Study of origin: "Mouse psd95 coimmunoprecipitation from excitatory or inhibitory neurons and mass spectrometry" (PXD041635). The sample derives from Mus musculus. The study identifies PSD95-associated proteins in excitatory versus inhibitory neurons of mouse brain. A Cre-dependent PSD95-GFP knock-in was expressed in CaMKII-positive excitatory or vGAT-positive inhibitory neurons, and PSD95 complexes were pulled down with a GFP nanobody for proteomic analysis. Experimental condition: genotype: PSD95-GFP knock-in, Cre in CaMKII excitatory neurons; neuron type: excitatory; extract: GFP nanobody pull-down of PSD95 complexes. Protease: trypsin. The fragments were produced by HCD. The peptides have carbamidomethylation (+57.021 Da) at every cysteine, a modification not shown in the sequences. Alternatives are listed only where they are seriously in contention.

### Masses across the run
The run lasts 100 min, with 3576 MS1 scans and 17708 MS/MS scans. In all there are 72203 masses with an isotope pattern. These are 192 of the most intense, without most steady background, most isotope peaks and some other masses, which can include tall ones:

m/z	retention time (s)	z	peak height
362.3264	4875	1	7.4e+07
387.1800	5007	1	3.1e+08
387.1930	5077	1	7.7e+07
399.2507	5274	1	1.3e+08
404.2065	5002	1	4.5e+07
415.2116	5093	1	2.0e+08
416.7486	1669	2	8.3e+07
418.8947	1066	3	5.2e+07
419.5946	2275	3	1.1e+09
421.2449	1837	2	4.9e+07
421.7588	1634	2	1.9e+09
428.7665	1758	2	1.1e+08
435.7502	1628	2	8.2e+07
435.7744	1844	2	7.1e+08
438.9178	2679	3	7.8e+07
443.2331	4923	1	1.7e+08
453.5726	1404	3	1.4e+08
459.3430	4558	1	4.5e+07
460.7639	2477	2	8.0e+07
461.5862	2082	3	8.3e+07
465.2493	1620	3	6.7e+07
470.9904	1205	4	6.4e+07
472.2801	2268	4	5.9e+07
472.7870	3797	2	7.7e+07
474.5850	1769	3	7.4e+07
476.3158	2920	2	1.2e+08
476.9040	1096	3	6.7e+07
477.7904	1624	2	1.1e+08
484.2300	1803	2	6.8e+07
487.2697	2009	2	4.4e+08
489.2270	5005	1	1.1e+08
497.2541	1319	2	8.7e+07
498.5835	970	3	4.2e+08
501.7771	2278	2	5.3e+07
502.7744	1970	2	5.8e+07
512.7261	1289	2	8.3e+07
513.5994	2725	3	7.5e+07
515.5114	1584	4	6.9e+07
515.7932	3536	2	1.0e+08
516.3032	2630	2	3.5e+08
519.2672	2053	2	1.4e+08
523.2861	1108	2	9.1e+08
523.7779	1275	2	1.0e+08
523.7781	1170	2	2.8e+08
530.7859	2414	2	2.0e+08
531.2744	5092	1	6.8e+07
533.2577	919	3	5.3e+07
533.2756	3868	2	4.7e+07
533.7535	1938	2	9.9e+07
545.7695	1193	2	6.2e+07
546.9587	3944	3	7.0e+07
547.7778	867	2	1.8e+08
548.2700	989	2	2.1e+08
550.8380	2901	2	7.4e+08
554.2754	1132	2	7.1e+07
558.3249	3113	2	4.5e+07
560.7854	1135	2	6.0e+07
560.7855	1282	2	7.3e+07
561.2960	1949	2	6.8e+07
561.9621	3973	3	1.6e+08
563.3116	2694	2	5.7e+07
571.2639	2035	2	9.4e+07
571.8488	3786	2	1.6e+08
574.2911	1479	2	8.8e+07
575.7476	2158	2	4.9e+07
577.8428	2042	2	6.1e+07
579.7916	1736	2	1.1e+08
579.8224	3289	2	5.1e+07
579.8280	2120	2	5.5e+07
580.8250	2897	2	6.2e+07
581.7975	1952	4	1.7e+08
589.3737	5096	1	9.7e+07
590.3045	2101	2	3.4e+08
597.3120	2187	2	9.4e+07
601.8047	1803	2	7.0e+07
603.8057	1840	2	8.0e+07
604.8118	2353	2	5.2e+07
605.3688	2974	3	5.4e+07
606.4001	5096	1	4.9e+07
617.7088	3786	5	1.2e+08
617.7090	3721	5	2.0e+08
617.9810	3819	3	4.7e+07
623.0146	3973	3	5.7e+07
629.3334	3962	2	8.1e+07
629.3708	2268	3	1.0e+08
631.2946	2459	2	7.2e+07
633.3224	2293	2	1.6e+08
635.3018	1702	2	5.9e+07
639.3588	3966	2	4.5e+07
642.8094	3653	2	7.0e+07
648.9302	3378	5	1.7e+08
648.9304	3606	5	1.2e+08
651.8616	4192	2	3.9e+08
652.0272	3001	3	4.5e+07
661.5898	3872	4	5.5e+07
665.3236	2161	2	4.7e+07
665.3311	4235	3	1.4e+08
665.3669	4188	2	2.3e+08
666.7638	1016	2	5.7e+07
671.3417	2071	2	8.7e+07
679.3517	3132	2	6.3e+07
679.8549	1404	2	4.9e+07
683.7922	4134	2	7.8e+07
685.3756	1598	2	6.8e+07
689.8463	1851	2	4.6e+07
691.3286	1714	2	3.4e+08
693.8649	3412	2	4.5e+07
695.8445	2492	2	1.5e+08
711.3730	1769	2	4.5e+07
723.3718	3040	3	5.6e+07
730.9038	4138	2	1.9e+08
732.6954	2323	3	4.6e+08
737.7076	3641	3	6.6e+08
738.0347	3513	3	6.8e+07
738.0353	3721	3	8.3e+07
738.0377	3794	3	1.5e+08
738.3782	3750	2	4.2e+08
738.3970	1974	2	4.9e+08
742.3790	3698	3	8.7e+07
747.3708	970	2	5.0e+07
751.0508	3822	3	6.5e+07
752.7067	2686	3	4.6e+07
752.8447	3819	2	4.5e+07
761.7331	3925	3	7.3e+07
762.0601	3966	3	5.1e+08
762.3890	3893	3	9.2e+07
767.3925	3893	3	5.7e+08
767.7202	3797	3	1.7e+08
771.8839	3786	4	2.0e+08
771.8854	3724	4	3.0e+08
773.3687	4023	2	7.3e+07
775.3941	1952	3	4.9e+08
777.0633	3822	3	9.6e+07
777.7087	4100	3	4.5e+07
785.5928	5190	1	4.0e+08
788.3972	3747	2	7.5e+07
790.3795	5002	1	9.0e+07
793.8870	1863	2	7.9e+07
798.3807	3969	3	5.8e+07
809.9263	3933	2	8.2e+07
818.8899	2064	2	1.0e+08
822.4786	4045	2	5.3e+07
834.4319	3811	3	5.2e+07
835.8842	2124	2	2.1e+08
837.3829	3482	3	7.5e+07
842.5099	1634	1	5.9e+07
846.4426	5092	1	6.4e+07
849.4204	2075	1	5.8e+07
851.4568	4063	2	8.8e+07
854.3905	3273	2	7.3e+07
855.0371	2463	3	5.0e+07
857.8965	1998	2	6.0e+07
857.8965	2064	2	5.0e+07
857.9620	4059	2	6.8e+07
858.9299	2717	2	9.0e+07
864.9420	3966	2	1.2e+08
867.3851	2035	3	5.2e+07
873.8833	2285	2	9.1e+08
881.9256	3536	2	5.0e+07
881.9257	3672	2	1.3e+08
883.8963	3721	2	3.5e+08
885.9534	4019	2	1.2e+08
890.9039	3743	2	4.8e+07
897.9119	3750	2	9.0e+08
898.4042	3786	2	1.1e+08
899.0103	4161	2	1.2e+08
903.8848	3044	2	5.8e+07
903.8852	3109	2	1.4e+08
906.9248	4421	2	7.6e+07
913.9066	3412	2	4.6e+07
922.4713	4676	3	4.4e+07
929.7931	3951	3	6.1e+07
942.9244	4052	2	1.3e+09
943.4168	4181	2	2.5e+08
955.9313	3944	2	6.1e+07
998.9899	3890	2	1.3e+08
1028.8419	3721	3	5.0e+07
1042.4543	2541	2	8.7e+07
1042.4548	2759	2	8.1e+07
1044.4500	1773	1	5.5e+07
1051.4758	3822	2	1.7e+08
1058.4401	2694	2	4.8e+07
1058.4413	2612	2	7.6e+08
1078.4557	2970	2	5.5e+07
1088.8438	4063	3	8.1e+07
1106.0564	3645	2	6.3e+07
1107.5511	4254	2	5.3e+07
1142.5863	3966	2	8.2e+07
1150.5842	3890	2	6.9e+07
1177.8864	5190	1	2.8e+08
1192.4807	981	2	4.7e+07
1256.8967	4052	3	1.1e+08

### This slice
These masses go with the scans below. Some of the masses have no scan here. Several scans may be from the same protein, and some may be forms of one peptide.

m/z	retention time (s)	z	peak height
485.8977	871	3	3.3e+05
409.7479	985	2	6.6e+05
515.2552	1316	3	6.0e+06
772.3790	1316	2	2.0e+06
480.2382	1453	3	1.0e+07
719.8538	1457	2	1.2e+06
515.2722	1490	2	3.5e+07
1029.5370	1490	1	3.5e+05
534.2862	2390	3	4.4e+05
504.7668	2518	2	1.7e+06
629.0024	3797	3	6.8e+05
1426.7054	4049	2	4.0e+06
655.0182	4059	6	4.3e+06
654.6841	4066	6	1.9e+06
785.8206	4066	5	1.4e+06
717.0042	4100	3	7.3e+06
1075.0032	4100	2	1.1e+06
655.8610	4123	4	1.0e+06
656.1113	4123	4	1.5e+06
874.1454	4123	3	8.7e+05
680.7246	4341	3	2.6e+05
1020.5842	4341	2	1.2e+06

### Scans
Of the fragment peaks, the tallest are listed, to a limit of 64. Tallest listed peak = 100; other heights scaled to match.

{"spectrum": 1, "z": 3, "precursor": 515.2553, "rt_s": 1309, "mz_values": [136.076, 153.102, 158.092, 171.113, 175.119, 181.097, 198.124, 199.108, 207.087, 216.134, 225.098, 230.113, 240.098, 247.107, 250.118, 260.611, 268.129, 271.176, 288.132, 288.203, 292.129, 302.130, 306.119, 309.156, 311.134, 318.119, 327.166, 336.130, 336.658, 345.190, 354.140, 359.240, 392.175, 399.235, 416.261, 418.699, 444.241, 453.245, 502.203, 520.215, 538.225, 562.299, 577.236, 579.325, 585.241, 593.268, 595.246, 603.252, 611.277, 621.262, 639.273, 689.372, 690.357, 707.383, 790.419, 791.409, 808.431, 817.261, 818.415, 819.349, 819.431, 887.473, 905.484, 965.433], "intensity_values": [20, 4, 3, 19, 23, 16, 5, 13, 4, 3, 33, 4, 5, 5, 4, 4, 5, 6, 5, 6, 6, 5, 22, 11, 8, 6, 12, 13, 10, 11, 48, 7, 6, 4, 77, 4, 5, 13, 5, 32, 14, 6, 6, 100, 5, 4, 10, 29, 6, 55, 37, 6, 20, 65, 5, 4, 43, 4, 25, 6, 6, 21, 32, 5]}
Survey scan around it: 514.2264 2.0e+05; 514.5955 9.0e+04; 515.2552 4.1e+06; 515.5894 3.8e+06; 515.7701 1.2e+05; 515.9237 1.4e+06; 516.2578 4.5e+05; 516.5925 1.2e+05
Suggested sequence: HSEPSTPTQYGALR, 99%
Ion assignments: 136.076 immonium Y | 158.092 y1-NH3 | 171.113 internal-TP-CO | 175.119 y1 | 181.097 internal-TP-H2O | 199.108 internal-TP | 207.087 b2-H2O | 225.098 b2 | 230.113 internal-TQ | 260.611 b5-H2O 2+ | 271.176 y2-NH3 | 288.203 y2 | 292.129 internal-QY | 309.156 internal-PTQ-H2O | 311.134 b6-H2O 2+ | 327.166 internal-PTQ | 336.130 b3-H2O | 354.140 b3 | 359.240 y3 | 399.235 y4-NH3 | 416.261 y4 | 444.241 y8-H2O 2+ | 453.245 y8 2+ | 520.215 b5-H2O | 538.225 b5 | 562.299 y5-NH3 | 579.325 y5 | 593.268 b11 2+ | 611.277 a6 | 621.262 b6-H2O | 639.273 b6 | 690.357 y6-NH3 | 707.383 y6 | 790.419 y7-H2O | 791.409 y7-NH3 | 808.431 y7 | 887.473 y8-H2O | 905.484 y8 | 965.433 b9

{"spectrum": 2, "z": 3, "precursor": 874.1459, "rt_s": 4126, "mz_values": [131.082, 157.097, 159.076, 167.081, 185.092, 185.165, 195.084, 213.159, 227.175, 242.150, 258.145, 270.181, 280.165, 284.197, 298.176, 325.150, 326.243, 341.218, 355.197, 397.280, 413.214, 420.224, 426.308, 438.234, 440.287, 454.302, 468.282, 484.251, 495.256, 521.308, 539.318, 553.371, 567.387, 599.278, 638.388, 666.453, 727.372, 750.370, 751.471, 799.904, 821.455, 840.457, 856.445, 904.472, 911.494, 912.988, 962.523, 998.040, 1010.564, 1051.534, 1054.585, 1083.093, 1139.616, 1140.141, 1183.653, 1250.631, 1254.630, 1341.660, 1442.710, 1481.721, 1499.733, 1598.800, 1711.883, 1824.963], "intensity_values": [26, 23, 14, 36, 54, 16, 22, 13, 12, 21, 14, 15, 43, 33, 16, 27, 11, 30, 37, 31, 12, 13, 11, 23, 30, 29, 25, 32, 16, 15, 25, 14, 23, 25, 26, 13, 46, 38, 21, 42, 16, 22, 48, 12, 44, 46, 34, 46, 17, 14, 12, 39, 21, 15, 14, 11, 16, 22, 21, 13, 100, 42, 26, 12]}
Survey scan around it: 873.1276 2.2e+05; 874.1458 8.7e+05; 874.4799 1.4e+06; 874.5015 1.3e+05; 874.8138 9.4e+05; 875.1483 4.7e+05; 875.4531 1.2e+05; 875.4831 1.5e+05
Suggested sequence: SAPSIGIAVILVGTSDEVAIKDAHEK, 99%
Ion assignments: 131.082 a2 | 157.097 internal-VG | 159.076 b2 | 167.081 internal-PS-H2O | 185.092 internal-PS | 185.165 internal-VI-CO | 213.159 internal-VI | 227.175 internal-IL | 242.150 internal-GIA | 258.145 y2-H2O | 270.181 internal-LVG | 280.165 internal-PSI-H2O | 284.197 internal-IGI | 298.176 internal-PSI | 325.150 b4-H2O | 326.243 internal-VIL | 341.218 internal-GIAV | 355.197 internal-PSIG | 397.280 internal-IAVI | 413.214 y3 | 438.234 b5-H2O | 468.282 internal-PSIGI | 484.251 y4 | 495.256 b6-H2O | 539.318 internal-PSIGIA | 599.278 y5 | 727.372 y6 | 750.370 y14 2+ | 799.904 y15 2+ | 821.455 y24 3+ | 840.457 y7 | 856.445 y16 2+ | 904.472 y17-NH3 2+ | 911.494 y8 | 912.988 y17 2+ | 962.523 y18 2+ | 998.040 y19 2+ | 1010.564 y9 | 1054.585 y20 2+ | 1083.093 y21 2+ | 1254.630 y11 | 1341.660 y12 | 1442.710 y13 | 1481.721 y14-H2O | 1499.733 y14 | 1598.800 y15 | 1711.883 y16 | 1824.963 y17

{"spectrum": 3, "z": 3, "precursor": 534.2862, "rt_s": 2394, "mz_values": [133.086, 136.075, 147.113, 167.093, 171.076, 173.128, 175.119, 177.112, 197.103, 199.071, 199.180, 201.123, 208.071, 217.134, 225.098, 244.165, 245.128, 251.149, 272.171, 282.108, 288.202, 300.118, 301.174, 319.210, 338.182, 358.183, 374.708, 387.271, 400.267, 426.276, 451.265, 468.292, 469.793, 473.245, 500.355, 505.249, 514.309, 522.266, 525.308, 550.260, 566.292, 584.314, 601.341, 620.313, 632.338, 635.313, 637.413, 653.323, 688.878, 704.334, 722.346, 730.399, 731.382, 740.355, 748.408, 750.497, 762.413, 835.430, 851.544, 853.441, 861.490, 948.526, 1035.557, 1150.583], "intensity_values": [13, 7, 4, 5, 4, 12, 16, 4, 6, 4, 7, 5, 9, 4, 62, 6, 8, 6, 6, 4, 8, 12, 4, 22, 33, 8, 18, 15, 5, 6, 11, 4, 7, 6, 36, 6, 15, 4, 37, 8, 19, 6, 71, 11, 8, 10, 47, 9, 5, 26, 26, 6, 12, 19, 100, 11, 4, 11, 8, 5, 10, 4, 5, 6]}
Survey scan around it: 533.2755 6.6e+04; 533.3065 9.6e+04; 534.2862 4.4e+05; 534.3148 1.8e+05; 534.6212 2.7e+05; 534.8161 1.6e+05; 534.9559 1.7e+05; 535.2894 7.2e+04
Suggested sequence: SHILDSSIFSNRPK, 99%
Ion assignments: 147.113 y1 | 173.128 internal-SI-CO | 197.103 a2 | 201.123 internal-SI | 217.134 b4-H2O 2+ | 225.098 b2 | 244.165 y2 | 251.149 internal-HI | 301.174 y5 2+ | 338.182 b3 | 358.183 internal-SNR | 374.708 y6 2+ | 400.267 y3 | 451.265 b4 | 505.249 internal-FSNR | 514.309 y4 | 566.292 b5 | 584.314 y5-NH3 | 601.341 y5 | 632.338 y11 2+ | 635.313 b6-H2O | 653.323 b6 | 688.878 y12 2+ | 722.346 b7-H2O | 730.399 y6-H2O | 731.382 y6-NH3 | 740.355 b7 | 748.408 y6 | 835.430 b8-H2O | 853.441 b8 | 861.490 y7 | 948.526 y8 | 1035.557 y9 | 1150.583 y10

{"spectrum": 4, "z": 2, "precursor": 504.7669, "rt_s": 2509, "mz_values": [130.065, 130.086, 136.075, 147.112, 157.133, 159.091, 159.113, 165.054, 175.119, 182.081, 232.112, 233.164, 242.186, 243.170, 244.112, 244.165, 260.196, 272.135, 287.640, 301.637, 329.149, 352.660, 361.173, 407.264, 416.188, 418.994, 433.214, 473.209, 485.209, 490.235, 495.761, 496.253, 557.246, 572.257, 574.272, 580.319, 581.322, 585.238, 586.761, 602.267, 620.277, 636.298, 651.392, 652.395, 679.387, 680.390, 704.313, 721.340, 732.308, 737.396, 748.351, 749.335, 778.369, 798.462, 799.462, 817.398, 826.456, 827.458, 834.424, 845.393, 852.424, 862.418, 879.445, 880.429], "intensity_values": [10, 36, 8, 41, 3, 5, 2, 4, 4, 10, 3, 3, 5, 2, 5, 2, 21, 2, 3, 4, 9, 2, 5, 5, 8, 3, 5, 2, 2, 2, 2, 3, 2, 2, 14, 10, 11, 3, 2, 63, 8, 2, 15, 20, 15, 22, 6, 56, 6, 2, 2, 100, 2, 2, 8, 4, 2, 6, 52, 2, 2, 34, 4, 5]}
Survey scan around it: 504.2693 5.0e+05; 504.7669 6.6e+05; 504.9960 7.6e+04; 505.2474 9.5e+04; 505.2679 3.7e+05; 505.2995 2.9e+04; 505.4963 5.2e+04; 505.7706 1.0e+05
Suggested sequence: RDGSWFLK, 99%
Ion assignments: 130.086 y1-NH3 | 147.112 y1 | 159.091 immonium W | 242.186 y2-H2O | 243.170 y2-NH3 | 260.196 y2 | 272.135 b2 | 301.637 b5 2+ | 407.264 y3 | 416.188 b4 | 495.761 prec-H2O 2+ | 496.253 prec-NH3 2+ | 574.272 a5 | 585.238 b5-NH3 | 602.267 b5 | 721.340 a6 | 732.308 b6-NH3 | 737.396 y6 | 749.335 b6 | 834.424 a7 | 845.393 b7-NH3 | 852.424 y7 | 862.418 b7

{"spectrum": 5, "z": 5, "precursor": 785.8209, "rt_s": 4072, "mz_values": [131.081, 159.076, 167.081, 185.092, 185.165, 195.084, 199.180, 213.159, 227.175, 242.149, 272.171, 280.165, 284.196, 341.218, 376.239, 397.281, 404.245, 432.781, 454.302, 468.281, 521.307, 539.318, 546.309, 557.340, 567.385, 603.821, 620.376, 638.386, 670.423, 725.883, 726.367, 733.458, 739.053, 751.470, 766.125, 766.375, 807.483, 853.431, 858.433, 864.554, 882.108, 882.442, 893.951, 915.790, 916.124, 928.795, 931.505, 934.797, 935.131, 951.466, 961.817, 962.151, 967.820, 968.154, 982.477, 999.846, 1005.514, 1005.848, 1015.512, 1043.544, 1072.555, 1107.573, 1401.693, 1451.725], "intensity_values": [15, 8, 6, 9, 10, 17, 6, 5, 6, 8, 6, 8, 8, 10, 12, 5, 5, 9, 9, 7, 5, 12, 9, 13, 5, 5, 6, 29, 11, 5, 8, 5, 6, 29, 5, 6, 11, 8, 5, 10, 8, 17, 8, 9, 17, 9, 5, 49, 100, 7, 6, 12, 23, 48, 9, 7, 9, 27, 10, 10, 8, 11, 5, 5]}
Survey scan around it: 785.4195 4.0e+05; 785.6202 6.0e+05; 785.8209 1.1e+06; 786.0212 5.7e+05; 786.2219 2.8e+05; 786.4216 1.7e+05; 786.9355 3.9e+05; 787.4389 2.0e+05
Suggested sequence: SAPSIGIAVILVGTSDEVAIKDAHEKDDFHHLSVVPR with an M+2 precursor, 90%
Ion assignments: 131.081 a2 | 159.076 b2 | 242.149 internal-GIA | 272.171 y2 | 284.196 internal-IGI | 341.218 internal-GIAV | 397.281 internal-IAVI | 404.245 y7 2+ | 468.281 internal-PSIGI | 539.318 internal-PSIGIA | 546.309 y9 2+ | 557.340 y5 | 603.821 y10 2+ | 670.423 y6 | 807.483 y7 | 858.433 y14 2+ | 882.108 y23 3+ | 882.442 y23 3+ isotope | 893.951 y15 2+ | 915.790 y24 3+ | 916.124 y24 3+ isotope | 934.797 y25 3+ | 935.131 y25 3+ isotope | 951.466 y16 2+ | 967.820 y26 3+ | 968.154 y26 3+ isotope | 1005.514 y27 3+ | 1005.848 y27 3+ isotope | 1015.512 y17 2+ | 1107.573 y19 2+ | 1401.693 y25 2+

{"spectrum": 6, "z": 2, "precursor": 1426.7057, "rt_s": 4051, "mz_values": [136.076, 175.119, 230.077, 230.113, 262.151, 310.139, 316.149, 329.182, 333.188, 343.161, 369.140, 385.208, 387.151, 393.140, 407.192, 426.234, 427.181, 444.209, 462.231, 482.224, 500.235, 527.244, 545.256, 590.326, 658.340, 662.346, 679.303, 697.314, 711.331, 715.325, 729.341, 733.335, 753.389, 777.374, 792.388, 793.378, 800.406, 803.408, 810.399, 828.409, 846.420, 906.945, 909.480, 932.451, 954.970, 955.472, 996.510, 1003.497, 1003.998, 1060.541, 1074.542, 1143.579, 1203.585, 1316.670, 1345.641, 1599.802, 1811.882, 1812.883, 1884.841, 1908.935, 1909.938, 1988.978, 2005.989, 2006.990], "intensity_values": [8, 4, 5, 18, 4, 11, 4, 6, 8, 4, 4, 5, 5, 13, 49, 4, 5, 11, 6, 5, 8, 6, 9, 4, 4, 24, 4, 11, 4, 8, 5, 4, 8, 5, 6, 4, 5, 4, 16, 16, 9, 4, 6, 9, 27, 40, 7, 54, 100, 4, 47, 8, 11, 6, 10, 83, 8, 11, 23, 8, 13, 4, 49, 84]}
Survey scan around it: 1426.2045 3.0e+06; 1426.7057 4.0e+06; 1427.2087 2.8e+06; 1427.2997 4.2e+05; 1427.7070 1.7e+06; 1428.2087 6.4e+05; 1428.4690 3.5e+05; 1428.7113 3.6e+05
Suggested sequence: TQVDTSTLPPPDPWLEPSLDTVETGR with an M+1 precursor, 99%
Ion assignments: 175.119 y1 | 230.113 b2 | 310.139 internal-PPD | 316.149 internal-VDT | 329.182 b3 | 333.188 y3 | 343.161 internal-QVD | 407.192 internal-PPPD | 427.181 b4-NH3 | 444.209 b4 | 462.231 y4 | 527.244 b5-H2O | 545.256 b5 | 662.346 y6 | 715.325 b7-H2O | 733.335 b7 | 777.374 y7 | 800.406 y14 2+ | 828.409 b8-H2O | 846.420 b8 | 954.970 y17 2+ | 955.472 y17 2+ isotope | 1003.497 y18 2+ | 1003.998 y18 2+ isotope | 1074.542 y10 | 1203.585 y11 | 1316.670 y12 | 1599.802 y14 | 1811.882 y16 | 1812.883 y16 isotope | 1908.935 y17 | 1909.938 y17 isotope | 2005.989 y18 | 2006.990 y18 isotope

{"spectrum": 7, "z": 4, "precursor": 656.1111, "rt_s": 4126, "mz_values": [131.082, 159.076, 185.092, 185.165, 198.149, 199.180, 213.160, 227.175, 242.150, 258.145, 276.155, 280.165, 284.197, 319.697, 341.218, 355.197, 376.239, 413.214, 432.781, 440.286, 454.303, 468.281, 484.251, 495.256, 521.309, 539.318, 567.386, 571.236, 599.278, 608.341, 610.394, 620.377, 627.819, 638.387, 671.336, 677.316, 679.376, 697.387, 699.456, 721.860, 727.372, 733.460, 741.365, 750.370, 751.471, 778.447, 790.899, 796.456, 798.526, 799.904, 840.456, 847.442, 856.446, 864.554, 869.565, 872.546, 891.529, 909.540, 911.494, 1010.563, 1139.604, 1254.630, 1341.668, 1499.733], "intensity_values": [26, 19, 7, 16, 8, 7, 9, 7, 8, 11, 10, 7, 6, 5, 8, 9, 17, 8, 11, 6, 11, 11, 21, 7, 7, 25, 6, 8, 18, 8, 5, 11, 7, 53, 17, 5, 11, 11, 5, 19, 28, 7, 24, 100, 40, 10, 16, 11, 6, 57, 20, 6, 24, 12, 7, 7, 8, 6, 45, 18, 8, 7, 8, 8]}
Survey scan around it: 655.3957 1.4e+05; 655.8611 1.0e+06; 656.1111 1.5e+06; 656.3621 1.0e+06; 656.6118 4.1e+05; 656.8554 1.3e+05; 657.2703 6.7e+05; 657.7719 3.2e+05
Suggested sequence: SAPSIGIAVILVGTSDEVAIKDAHEK with an M+1 precursor, 99%
Ion assignments: 131.082 a2 | 159.076 b2 | 185.092 internal-PS | 185.165 internal-VI-CO | 199.180 internal-IL-CO | 213.160 internal-VI | 227.175 internal-IL | 242.150 internal-GIA | 258.145 y2-H2O | 276.155 y2 | 284.197 internal-IGI | 341.218 internal-GIAV | 355.197 internal-PSIG | 413.214 y3 | 468.281 internal-PSIGI | 484.251 y4 | 495.256 b6-H2O | 539.318 internal-PSIGIA | 599.278 y5 | 608.341 b7-H2O | 627.819 y11 2+ | 671.336 y12 2+ | 679.376 b8-H2O | 697.387 b8 | 721.860 y13 2+ | 727.372 y6 | 741.365 y14-H2O 2+ | 750.370 y14 2+ | 778.447 b9-H2O | 790.899 y15-H2O 2+ | 796.456 b9 | 799.904 y15 2+ | 840.456 y7 | 847.442 y16-H2O 2+ | 856.446 y16 2+ | 891.529 b10-H2O | 909.540 b10 | 911.494 y8 | 1010.563 y9 | 1139.604 y10 | 1254.630 y11 | 1341.668 y12 | 1499.733 y14

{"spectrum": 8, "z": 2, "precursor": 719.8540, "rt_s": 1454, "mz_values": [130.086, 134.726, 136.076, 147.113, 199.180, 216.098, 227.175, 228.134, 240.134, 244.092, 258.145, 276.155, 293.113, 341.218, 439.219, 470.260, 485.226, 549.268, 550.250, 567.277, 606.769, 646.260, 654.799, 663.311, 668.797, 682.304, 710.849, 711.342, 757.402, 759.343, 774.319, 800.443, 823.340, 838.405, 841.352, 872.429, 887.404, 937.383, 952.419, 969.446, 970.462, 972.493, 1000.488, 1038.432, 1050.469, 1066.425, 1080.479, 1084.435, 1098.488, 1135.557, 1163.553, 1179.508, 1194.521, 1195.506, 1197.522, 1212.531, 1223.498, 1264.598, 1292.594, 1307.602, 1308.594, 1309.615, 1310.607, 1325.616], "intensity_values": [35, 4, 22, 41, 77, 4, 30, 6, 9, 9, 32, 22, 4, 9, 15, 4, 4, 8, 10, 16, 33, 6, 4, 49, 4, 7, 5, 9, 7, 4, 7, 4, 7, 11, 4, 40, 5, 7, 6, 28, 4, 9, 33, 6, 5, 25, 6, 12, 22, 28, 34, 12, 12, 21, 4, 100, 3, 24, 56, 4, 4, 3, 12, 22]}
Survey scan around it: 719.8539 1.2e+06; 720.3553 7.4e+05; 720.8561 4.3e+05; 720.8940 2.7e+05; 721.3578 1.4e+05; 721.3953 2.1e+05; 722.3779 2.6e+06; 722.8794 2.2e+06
Suggested sequence: ILNEMRDQYEK, 99%
Ion assignments: 130.086 y1-NH3 | 136.076 immonium Y | 147.113 y1 | 199.180 a2 | 216.098 internal-NE-CO | 227.175 b2 | 228.134 internal-LN | 244.092 internal-NE | 258.145 y2-H2O | 276.155 y2 | 293.113 internal-YE | 341.218 b3 | 439.219 y3 | 470.260 b4 | 485.226 y7 2+ | 549.268 y4-H2O | 550.250 y4-NH3 | 567.277 y4 | 606.769 y9 2+ | 654.799 y10-NH3 2+ | 663.311 y10 2+ | 682.304 y5 | 710.849 prec-H2O 2+ | 711.342 prec-NH3 2+ | 757.402 b6 | 838.405 y6 | 872.429 b7 | 952.419 y7-NH3 | 969.446 y7 | 972.493 a8 | 1000.488 b8 | 1080.479 y8-H2O | 1098.488 y8 | 1135.557 a9 | 1163.553 b9 | 1194.521 y9-H2O | 1195.506 y9-NH3 | 1212.531 y9 | 1264.598 a10 | 1292.594 b10 | 1307.602 y10-H2O | 1308.594 y10-NH3 | 1325.616 y10

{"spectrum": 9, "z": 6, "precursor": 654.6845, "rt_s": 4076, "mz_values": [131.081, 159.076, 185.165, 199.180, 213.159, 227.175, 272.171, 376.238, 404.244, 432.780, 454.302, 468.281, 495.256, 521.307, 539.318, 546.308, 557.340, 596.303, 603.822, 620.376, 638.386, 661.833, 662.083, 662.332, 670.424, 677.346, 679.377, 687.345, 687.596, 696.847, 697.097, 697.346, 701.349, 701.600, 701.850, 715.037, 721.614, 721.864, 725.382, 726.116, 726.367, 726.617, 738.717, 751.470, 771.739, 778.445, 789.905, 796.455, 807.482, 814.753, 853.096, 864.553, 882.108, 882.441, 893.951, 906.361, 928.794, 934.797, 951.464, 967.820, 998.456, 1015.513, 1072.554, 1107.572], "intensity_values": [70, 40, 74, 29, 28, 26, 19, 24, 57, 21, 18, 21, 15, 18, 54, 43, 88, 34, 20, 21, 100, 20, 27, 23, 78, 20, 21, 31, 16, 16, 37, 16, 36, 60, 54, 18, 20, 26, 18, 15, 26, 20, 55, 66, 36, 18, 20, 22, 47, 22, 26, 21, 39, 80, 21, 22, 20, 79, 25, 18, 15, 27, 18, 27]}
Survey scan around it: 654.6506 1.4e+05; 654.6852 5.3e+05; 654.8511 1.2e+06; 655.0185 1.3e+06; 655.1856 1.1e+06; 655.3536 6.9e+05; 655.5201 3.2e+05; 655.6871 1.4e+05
Suggested sequence: SAPSIGIAVILVGTSDEVAIKDAHEKDDFHHLSVVPR, 99%
Ion assignments: 131.081 a2 | 159.076 b2 | 185.165 internal-VI-CO | 199.180 internal-IL-CO | 213.159 internal-VI | 227.175 internal-IL | 272.171 y2 | 404.244 y7 2+ | 468.281 internal-PSIGI | 495.256 b6-H2O | 539.318 internal-PSIGIA | 546.308 y9 2+ | 557.340 y5 | 596.303 y15 3+ | 603.822 y10 2+ | 670.424 y6 | 677.346 y17 3+ | 679.377 b8-H2O | 715.037 y18 3+ | 725.382 y12 2+ | 738.717 y19 3+ | 771.739 y20 3+ | 778.445 b9-H2O | 789.905 y13 2+ | 796.455 b9 | 807.482 y7 | 814.753 y21 3+ | 853.096 y22 3+ | 882.108 y23 3+ | 882.441 y23 3+ isotope | 893.951 y15 2+ | 934.797 y25 3+ | 951.464 y16 2+ | 967.820 y26 3+ | 1015.513 y17 2+ | 1107.572 y19 2+

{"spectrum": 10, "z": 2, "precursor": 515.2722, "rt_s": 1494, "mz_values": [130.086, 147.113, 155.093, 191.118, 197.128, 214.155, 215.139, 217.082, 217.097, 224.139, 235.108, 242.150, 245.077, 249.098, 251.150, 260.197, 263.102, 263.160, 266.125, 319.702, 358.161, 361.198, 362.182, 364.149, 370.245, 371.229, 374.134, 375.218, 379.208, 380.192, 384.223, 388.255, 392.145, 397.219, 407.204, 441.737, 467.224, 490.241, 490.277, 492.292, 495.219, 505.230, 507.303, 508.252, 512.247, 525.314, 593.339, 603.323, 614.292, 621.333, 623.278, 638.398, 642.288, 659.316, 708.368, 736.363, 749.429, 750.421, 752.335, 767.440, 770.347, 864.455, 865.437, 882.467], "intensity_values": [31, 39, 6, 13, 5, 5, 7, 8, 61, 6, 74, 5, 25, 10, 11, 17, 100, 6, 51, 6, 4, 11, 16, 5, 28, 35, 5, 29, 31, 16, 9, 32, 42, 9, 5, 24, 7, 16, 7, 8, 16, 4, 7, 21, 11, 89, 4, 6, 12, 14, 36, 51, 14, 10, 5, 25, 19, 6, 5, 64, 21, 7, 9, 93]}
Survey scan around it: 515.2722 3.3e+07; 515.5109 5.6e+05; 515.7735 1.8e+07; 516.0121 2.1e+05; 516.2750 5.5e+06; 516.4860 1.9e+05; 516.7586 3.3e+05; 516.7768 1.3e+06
Suggested sequence: FDELHQLK, 99%
Ion assignments: 130.086 y1-NH3 | 147.113 y1 | 214.155 internal-QL-CO | 217.082 internal-DE-CO | 235.108 a2 | 242.150 internal-QL | 245.077 internal-DE | 251.150 internal-LH | 260.197 y2 | 263.102 b2 | 263.160 y4 2+ | 266.125 internal-HQ | 319.702 y5 2+ | 358.161 internal-DEL | 362.182 internal-ELH-H2O | 364.149 a3 | 370.245 y3-H2O | 371.229 y3-NH3 | 374.134 b3-H2O | 375.218 y6-H2O 2+ | 379.208 internal-LHQ | 380.192 internal-ELH | 384.223 y6 2+ | 388.255 y3 | 392.145 b3 | 441.737 y7 2+ | 492.292 internal-LHQL | 495.219 internal-DELH | 505.230 b4 | 507.303 y4-H2O | 508.252 internal-ELHQ | 525.314 y4 | 614.292 a5 | 638.398 y5 | 642.288 b5 | 749.429 y6-H2O | 750.421 y6-NH3 | 752.335 b6-H2O | 767.440 y6 | 770.347 b6 | 864.455 y7-H2O | 882.467 y7

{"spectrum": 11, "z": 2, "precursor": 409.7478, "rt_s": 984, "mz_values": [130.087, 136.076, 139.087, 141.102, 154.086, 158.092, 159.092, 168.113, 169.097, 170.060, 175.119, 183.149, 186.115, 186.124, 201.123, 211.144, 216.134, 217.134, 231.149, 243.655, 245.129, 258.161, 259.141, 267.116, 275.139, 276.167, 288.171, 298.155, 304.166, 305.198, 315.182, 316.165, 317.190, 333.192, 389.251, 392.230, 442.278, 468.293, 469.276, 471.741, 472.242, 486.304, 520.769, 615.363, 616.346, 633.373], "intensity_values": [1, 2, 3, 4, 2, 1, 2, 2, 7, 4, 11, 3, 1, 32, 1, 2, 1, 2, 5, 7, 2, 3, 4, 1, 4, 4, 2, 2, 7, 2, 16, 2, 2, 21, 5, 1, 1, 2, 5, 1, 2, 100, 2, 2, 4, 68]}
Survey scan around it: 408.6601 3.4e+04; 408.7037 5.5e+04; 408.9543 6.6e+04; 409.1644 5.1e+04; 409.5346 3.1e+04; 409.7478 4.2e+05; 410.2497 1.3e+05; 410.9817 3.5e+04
Suggested sequence: GKFPITR, 99%
Ion assignments: 158.092 y1-NH3 | 168.113 b2-H2O | 169.097 b2-NH3 | 175.119 y1 | 183.149 internal-PI-CO | 186.124 b2 | 211.144 internal-PI | 217.134 internal-FP-CO | 243.655 y4 2+ | 245.129 internal-FP | 259.141 y2-NH3 | 276.167 y2 | 305.198 a3 | 315.182 b3-H2O | 316.165 b3-NH3 | 317.190 y5 2+ | 333.192 b3 | 389.251 y3 | 468.293 y4-H2O | 469.276 y4-NH3 | 486.304 y4 | 615.363 y5-H2O | 616.346 y5-NH3 | 633.373 y5

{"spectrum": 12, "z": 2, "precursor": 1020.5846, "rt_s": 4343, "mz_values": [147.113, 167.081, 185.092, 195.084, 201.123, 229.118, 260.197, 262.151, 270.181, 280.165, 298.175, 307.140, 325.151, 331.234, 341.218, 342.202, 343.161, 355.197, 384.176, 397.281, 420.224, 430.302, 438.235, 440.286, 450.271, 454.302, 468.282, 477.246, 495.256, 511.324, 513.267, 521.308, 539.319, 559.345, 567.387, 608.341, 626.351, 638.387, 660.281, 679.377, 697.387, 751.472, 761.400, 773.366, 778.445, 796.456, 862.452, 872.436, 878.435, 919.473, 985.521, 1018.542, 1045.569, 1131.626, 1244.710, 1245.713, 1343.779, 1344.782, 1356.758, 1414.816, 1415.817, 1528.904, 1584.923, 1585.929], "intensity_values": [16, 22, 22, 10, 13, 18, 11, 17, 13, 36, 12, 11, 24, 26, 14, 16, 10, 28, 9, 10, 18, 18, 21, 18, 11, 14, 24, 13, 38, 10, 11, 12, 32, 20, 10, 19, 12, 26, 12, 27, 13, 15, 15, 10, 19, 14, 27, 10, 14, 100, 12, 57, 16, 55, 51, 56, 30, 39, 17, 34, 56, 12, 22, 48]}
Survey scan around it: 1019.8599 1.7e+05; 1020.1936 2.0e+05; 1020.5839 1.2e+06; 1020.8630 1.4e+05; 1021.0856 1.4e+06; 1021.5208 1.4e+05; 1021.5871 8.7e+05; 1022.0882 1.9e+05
Against scan 2, the neutral mass is about 580.26 Da lighter. Shifted by that mass: that scan's y6 to 147.113 (y1 here), y7 to 260.197 (y2 here), y8 to 331.234 (y3 here), y9 to 430.302 (y4 here), y12 to 761.400 (y7 here).
Suggested sequence: SAPSIGIAVILVGTSDEVAIK, 99%
Ion assignments: 147.113 y1 | 167.081 internal-PS-H2O | 185.092 internal-PS | 201.123 internal-SI | 229.118 internal-EV | 260.197 y2 | 270.181 internal-LVG | 280.165 internal-PSI-H2O | 298.175 internal-PSI | 325.151 b4-H2O | 331.234 y3 | 341.218 internal-GIAV | 343.161 b4 | 355.197 internal-PSIG | 397.281 internal-IAVI | 430.302 y4 | 438.235 b5-H2O | 468.282 internal-PSIGI | 495.256 b6-H2O | 513.267 b6 | 539.319 internal-PSIGIA | 559.345 y5 | 608.341 b7-H2O | 626.351 b7 | 679.377 b8-H2O | 697.387 b8 | 761.400 y7 | 778.445 b9-H2O | 796.456 b9 | 862.452 y8 | 919.473 y9 | 1018.542 y10 | 1131.626 y11 | 1244.710 y12 | 1245.713 y12 isotope | 1343.779 y13 | 1344.782 y13 isotope | 1414.816 y14 | 1415.817 y14 isotope | 1584.923 y16

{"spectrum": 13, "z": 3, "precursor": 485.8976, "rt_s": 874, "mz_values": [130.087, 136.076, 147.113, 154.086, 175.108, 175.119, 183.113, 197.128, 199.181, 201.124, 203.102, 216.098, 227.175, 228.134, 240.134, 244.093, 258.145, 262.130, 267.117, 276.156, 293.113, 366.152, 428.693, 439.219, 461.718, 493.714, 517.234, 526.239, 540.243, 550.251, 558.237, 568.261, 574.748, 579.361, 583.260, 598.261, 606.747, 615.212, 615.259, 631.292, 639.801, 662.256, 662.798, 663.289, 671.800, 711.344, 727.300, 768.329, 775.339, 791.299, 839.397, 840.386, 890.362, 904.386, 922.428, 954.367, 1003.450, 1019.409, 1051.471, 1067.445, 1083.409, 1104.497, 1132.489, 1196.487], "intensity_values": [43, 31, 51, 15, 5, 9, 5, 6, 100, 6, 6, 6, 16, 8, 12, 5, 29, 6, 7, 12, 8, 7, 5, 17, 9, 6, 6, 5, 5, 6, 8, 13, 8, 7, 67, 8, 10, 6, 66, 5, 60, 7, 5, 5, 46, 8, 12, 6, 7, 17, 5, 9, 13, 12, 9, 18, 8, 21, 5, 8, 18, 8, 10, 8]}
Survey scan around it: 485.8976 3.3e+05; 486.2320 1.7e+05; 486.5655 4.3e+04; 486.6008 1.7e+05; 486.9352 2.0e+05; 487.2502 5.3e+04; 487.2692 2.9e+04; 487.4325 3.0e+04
Against scan 8, this peptide measures about 16.98 Da heavier. The peaks in common include that scan's b2, y1, y2 and y3. Moved by the same mass, divided by the ion's charge: that scan's y7 2+ to 493.714, y9 2+ to 615.259, y10 2+ to 671.800.
Suggested sequence: ILNEM(+15.99)RDQ(+0.98)YEK, 99%
Ion assignments: 130.087 y1-NH3 | 136.076 immonium Y | 147.113 y1 | 199.181 a2 | 216.098 internal-NE-CO | 227.175 b2 | 228.134 internal-LN | 244.093 internal-NE | 258.145 y2-H2O | 276.156 y2 | 293.113 internal-Q(+0.98)Y | 439.219 y3 | 461.718 y7-CH4SO 2+ | 493.714 y7 2+ | 526.239 y8-CH4SO 2+ | 550.251 y4-H2O | 558.237 y8 2+ | 568.261 y4 | 583.260 y9-CH4SO 2+ | 606.747 y9-NH3 2+ | 615.259 y9 2+ | 639.801 y10-CH4SO 2+ | 662.798 y10-H2O 2+ | 663.289 y10-NH3 2+ | 671.800 y10 2+ | 839.397 y6 | 922.428 y7-CH4SO | 1051.471 y8-CH4SO

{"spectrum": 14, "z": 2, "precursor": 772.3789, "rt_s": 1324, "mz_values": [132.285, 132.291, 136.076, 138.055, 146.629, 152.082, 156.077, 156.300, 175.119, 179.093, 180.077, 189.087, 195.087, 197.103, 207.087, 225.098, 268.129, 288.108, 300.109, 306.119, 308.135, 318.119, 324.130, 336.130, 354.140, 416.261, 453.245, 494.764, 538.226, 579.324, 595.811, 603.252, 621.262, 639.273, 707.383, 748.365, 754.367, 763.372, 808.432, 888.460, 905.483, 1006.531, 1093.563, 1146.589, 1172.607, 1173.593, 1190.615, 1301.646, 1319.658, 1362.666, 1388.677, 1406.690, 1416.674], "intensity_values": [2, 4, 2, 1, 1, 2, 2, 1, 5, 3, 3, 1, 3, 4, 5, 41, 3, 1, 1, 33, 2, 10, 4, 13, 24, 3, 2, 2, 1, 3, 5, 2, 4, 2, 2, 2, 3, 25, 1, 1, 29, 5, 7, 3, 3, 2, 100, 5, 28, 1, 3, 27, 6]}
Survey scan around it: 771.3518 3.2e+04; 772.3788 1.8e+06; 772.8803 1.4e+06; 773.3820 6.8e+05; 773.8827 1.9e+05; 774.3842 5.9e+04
Same neutral mass as scan 1, in a different charge state and at about the same time. The peaks in common include that scan's b6, y1, y4, y5, y6, y7, y8 and y8 2+.
Suggested sequence: HSEPSTPTQYGALR, 99%
Ion assignments: 136.076 immonium Y | 175.119 y1 | 189.087 internal-ST | 197.103 a2 | 207.087 b2-H2O | 225.098 b2 | 336.130 b3-H2O | 354.140 b3 | 416.261 y4 | 453.245 y8 2+ | 494.764 y9-H2O 2+ | 538.226 b5 | 579.324 y5 | 595.811 y11 2+ | 621.262 b6-H2O | 639.273 b6 | 707.383 y6 | 763.372 prec-H2O 2+ | 808.432 y7 | 888.460 y8-NH3 | 905.483 y8 | 1006.531 y9 | 1093.563 y10 | 1172.607 y11-H2O | 1173.593 y11-NH3 | 1190.615 y11 | 1301.646 y12-H2O | 1319.658 y12 | 1388.677 y13-H2O | 1406.690 y13

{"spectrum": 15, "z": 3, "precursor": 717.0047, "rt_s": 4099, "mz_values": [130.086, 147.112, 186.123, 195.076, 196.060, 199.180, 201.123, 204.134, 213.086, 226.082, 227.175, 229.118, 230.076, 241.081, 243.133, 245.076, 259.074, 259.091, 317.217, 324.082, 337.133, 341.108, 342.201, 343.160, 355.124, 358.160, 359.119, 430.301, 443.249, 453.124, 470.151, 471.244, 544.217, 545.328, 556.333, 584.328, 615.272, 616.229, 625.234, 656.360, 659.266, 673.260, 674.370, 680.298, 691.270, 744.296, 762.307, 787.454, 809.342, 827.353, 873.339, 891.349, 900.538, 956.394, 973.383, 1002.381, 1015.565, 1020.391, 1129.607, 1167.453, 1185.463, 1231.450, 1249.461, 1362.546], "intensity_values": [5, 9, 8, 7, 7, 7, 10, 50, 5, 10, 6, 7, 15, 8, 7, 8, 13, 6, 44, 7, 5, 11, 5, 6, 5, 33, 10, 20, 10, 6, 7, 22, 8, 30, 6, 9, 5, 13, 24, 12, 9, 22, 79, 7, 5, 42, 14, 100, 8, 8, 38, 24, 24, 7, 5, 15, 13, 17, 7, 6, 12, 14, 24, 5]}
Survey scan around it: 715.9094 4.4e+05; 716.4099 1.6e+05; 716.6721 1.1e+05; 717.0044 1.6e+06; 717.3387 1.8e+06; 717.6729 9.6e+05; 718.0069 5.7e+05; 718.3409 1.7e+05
Suggested sequence: EM(+15.99)EREAEENDLLEDILGK, 99%
Ion assignments: 130.086 y1-NH3 | 147.112 y1 | 186.123 y2-H2O | 199.180 internal-LL-CO | 201.123 internal-DL-CO | 204.134 y2 | 213.086 b2-CH4SO | 227.175 internal-LL | 229.118 internal-DL | 230.076 internal-ND | 241.081 internal-EE-H2O | 243.133 internal-LE | 245.076 internal-ED | 259.074 b2-H2O | 259.091 internal-EE | 317.217 y3 | 337.133 b5-H2O 2+ | 341.108 internal-END-H2O | 342.201 internal-DLL | 343.160 internal-NDL | 358.160 internal-LED | 359.119 internal-END | 430.301 y4 | 471.244 internal-DLLE | 544.217 b4-H2O | 545.328 y5 | 616.229 b10-H2O 2+ | 625.234 b10 2+ | 656.360 y6-H2O | 673.260 b5-H2O | 674.370 y6 | 691.270 b5 | 744.296 b6-H2O | 762.307 b6 | 787.454 y7 | 827.353 b7-CH4SO | 873.339 b7-H2O | 891.349 b7 | 900.538 y8 | 956.394 b8-CH4SO | 1002.381 b8-H2O | 1015.565 y9 | 1020.391 b8 | 1129.607 y10 | 1185.463 b10-CH4SO | 1231.450 b10-H2O | 1249.461 b10 | 1362.546 b11

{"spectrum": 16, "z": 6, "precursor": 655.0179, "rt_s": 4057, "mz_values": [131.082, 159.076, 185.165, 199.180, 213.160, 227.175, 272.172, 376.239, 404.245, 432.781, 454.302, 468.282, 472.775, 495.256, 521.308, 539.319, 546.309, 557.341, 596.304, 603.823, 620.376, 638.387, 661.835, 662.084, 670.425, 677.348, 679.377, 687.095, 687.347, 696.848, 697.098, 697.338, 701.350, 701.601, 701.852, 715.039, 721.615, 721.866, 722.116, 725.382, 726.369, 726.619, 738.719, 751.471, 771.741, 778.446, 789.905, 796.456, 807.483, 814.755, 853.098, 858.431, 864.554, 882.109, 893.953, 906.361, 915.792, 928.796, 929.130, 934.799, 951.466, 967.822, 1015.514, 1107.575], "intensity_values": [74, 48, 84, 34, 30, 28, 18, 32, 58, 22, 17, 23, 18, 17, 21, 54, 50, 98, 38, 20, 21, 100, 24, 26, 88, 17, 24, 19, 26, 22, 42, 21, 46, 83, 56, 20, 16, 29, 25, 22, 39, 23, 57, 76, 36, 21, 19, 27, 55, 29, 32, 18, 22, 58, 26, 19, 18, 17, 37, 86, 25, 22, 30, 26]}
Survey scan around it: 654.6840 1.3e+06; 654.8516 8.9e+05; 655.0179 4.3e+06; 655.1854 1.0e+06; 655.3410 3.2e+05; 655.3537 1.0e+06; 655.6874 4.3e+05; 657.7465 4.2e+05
Suggested sequence: SAPSIGIAVILVGTSDEVAIKDAHEKDDFHHLSVVPR with an M+2 precursor, 99%
Ion assignments: 131.082 a2 | 159.076 b2 | 185.165 internal-VI-CO | 199.180 internal-IL-CO | 213.160 internal-VI | 227.175 internal-IL | 272.172 y2 | 404.245 y7 2+ | 468.282 internal-PSIGI | 472.775 y8 2+ | 495.256 b6-H2O | 539.319 internal-PSIGIA | 546.309 y9 2+ | 557.341 y5 | 596.304 y15 3+ | 603.823 y10 2+ | 670.425 y6 | 677.348 y17 3+ | 679.377 b8-H2O | 715.039 y18 3+ | 725.382 y12 2+ | 738.719 y19 3+ | 771.741 y20 3+ | 778.446 b9-H2O | 789.905 y13 2+ | 796.456 b9 | 807.483 y7 | 814.755 y21 3+ | 853.098 y22 3+ | 858.431 y14 2+ | 882.109 y23 3+ | 893.953 y15 2+ | 915.792 y24 3+ | 934.799 y25 3+ | 951.466 y16 2+ | 967.822 y26 3+ | 1015.514 y17 2+ | 1107.575 y19 2+

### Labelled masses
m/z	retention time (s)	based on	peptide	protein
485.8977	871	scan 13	ILNEM(+15.99)RDQ(+0.98)YEK	KRT14 of Homo sapiens (or a close relative), a contaminant
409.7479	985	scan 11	GKFPITR	Dlgap2
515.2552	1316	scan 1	HSEPSTPTQYGALR	Dlgap2
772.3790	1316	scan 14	HSEPSTPTQYGALR	Dlgap2
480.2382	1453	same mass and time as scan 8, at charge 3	ILNEMRDQYEK	KRT14 of Homo sapiens (or a close relative), a contaminant
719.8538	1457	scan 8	ILNEMRDQYEK	KRT14 of Homo sapiens (or a close relative), a contaminant
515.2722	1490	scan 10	FDELHQLK	Dlgap2 (or a close relative)
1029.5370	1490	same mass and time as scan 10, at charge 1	FDELHQLK	Dlgap2 (or a close relative)
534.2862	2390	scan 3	SHILDSSIFSNRPK	Tmem132b
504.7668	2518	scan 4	RDGSWFLK	Dlgap2
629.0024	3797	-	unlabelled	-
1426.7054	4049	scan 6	TQVDTSTLPPPDPWLEPSLDTVETGR with an M+1 precursor	Dlgap2
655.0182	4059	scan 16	SAPSIGIAVILVGTSDEVAIKDAHEKDDFHHLSVVPR with an M+2 precursor	Grin2b
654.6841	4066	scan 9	SAPSIGIAVILVGTSDEVAIKDAHEKDDFHHLSVVPR	Grin2b
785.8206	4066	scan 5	SAPSIGIAVILVGTSDEVAIKDAHEKDDFHHLSVVPR with an M+2 precursor	Grin2b
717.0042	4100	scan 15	EM(+15.99)EREAEENDLLEDILGK	Dlgap2
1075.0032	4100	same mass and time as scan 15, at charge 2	EM(+15.99)EREAEENDLLEDILGK	Dlgap2
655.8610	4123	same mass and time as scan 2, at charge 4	SAPSIGIAVILVGTSDEVAIKDAHEK	Grin2b
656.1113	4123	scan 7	SAPSIGIAVILVGTSDEVAIKDAHEK with an M+1 precursor	Grin2b
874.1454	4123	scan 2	SAPSIGIAVILVGTSDEVAIKDAHEK	Grin2b
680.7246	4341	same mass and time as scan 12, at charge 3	SAPSIGIAVILVGTSDEVAIK	Grin2b
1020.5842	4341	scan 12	SAPSIGIAVILVGTSDEVAIK	Grin2b

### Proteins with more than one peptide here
- Scans 1, 4, 6, 10, 11, 14 and 15: 6 peptides of Disks large-associated protein 2 (Dlgap2, Q8BJ42). These scans cover residues 810-823, 839-864, 870-877, 892-909, 967-974 and 1003-1009 of its 1059 residues. 1 of the peptides could also come from a close relative.
- Scans 2, 5, 7, 9, 12 and 16: 3 peptides of Glutamate receptor ionotropic, NMDA 2B (Grin2b, Q01097). These scans cover residues 31-67 of its 1482 residues.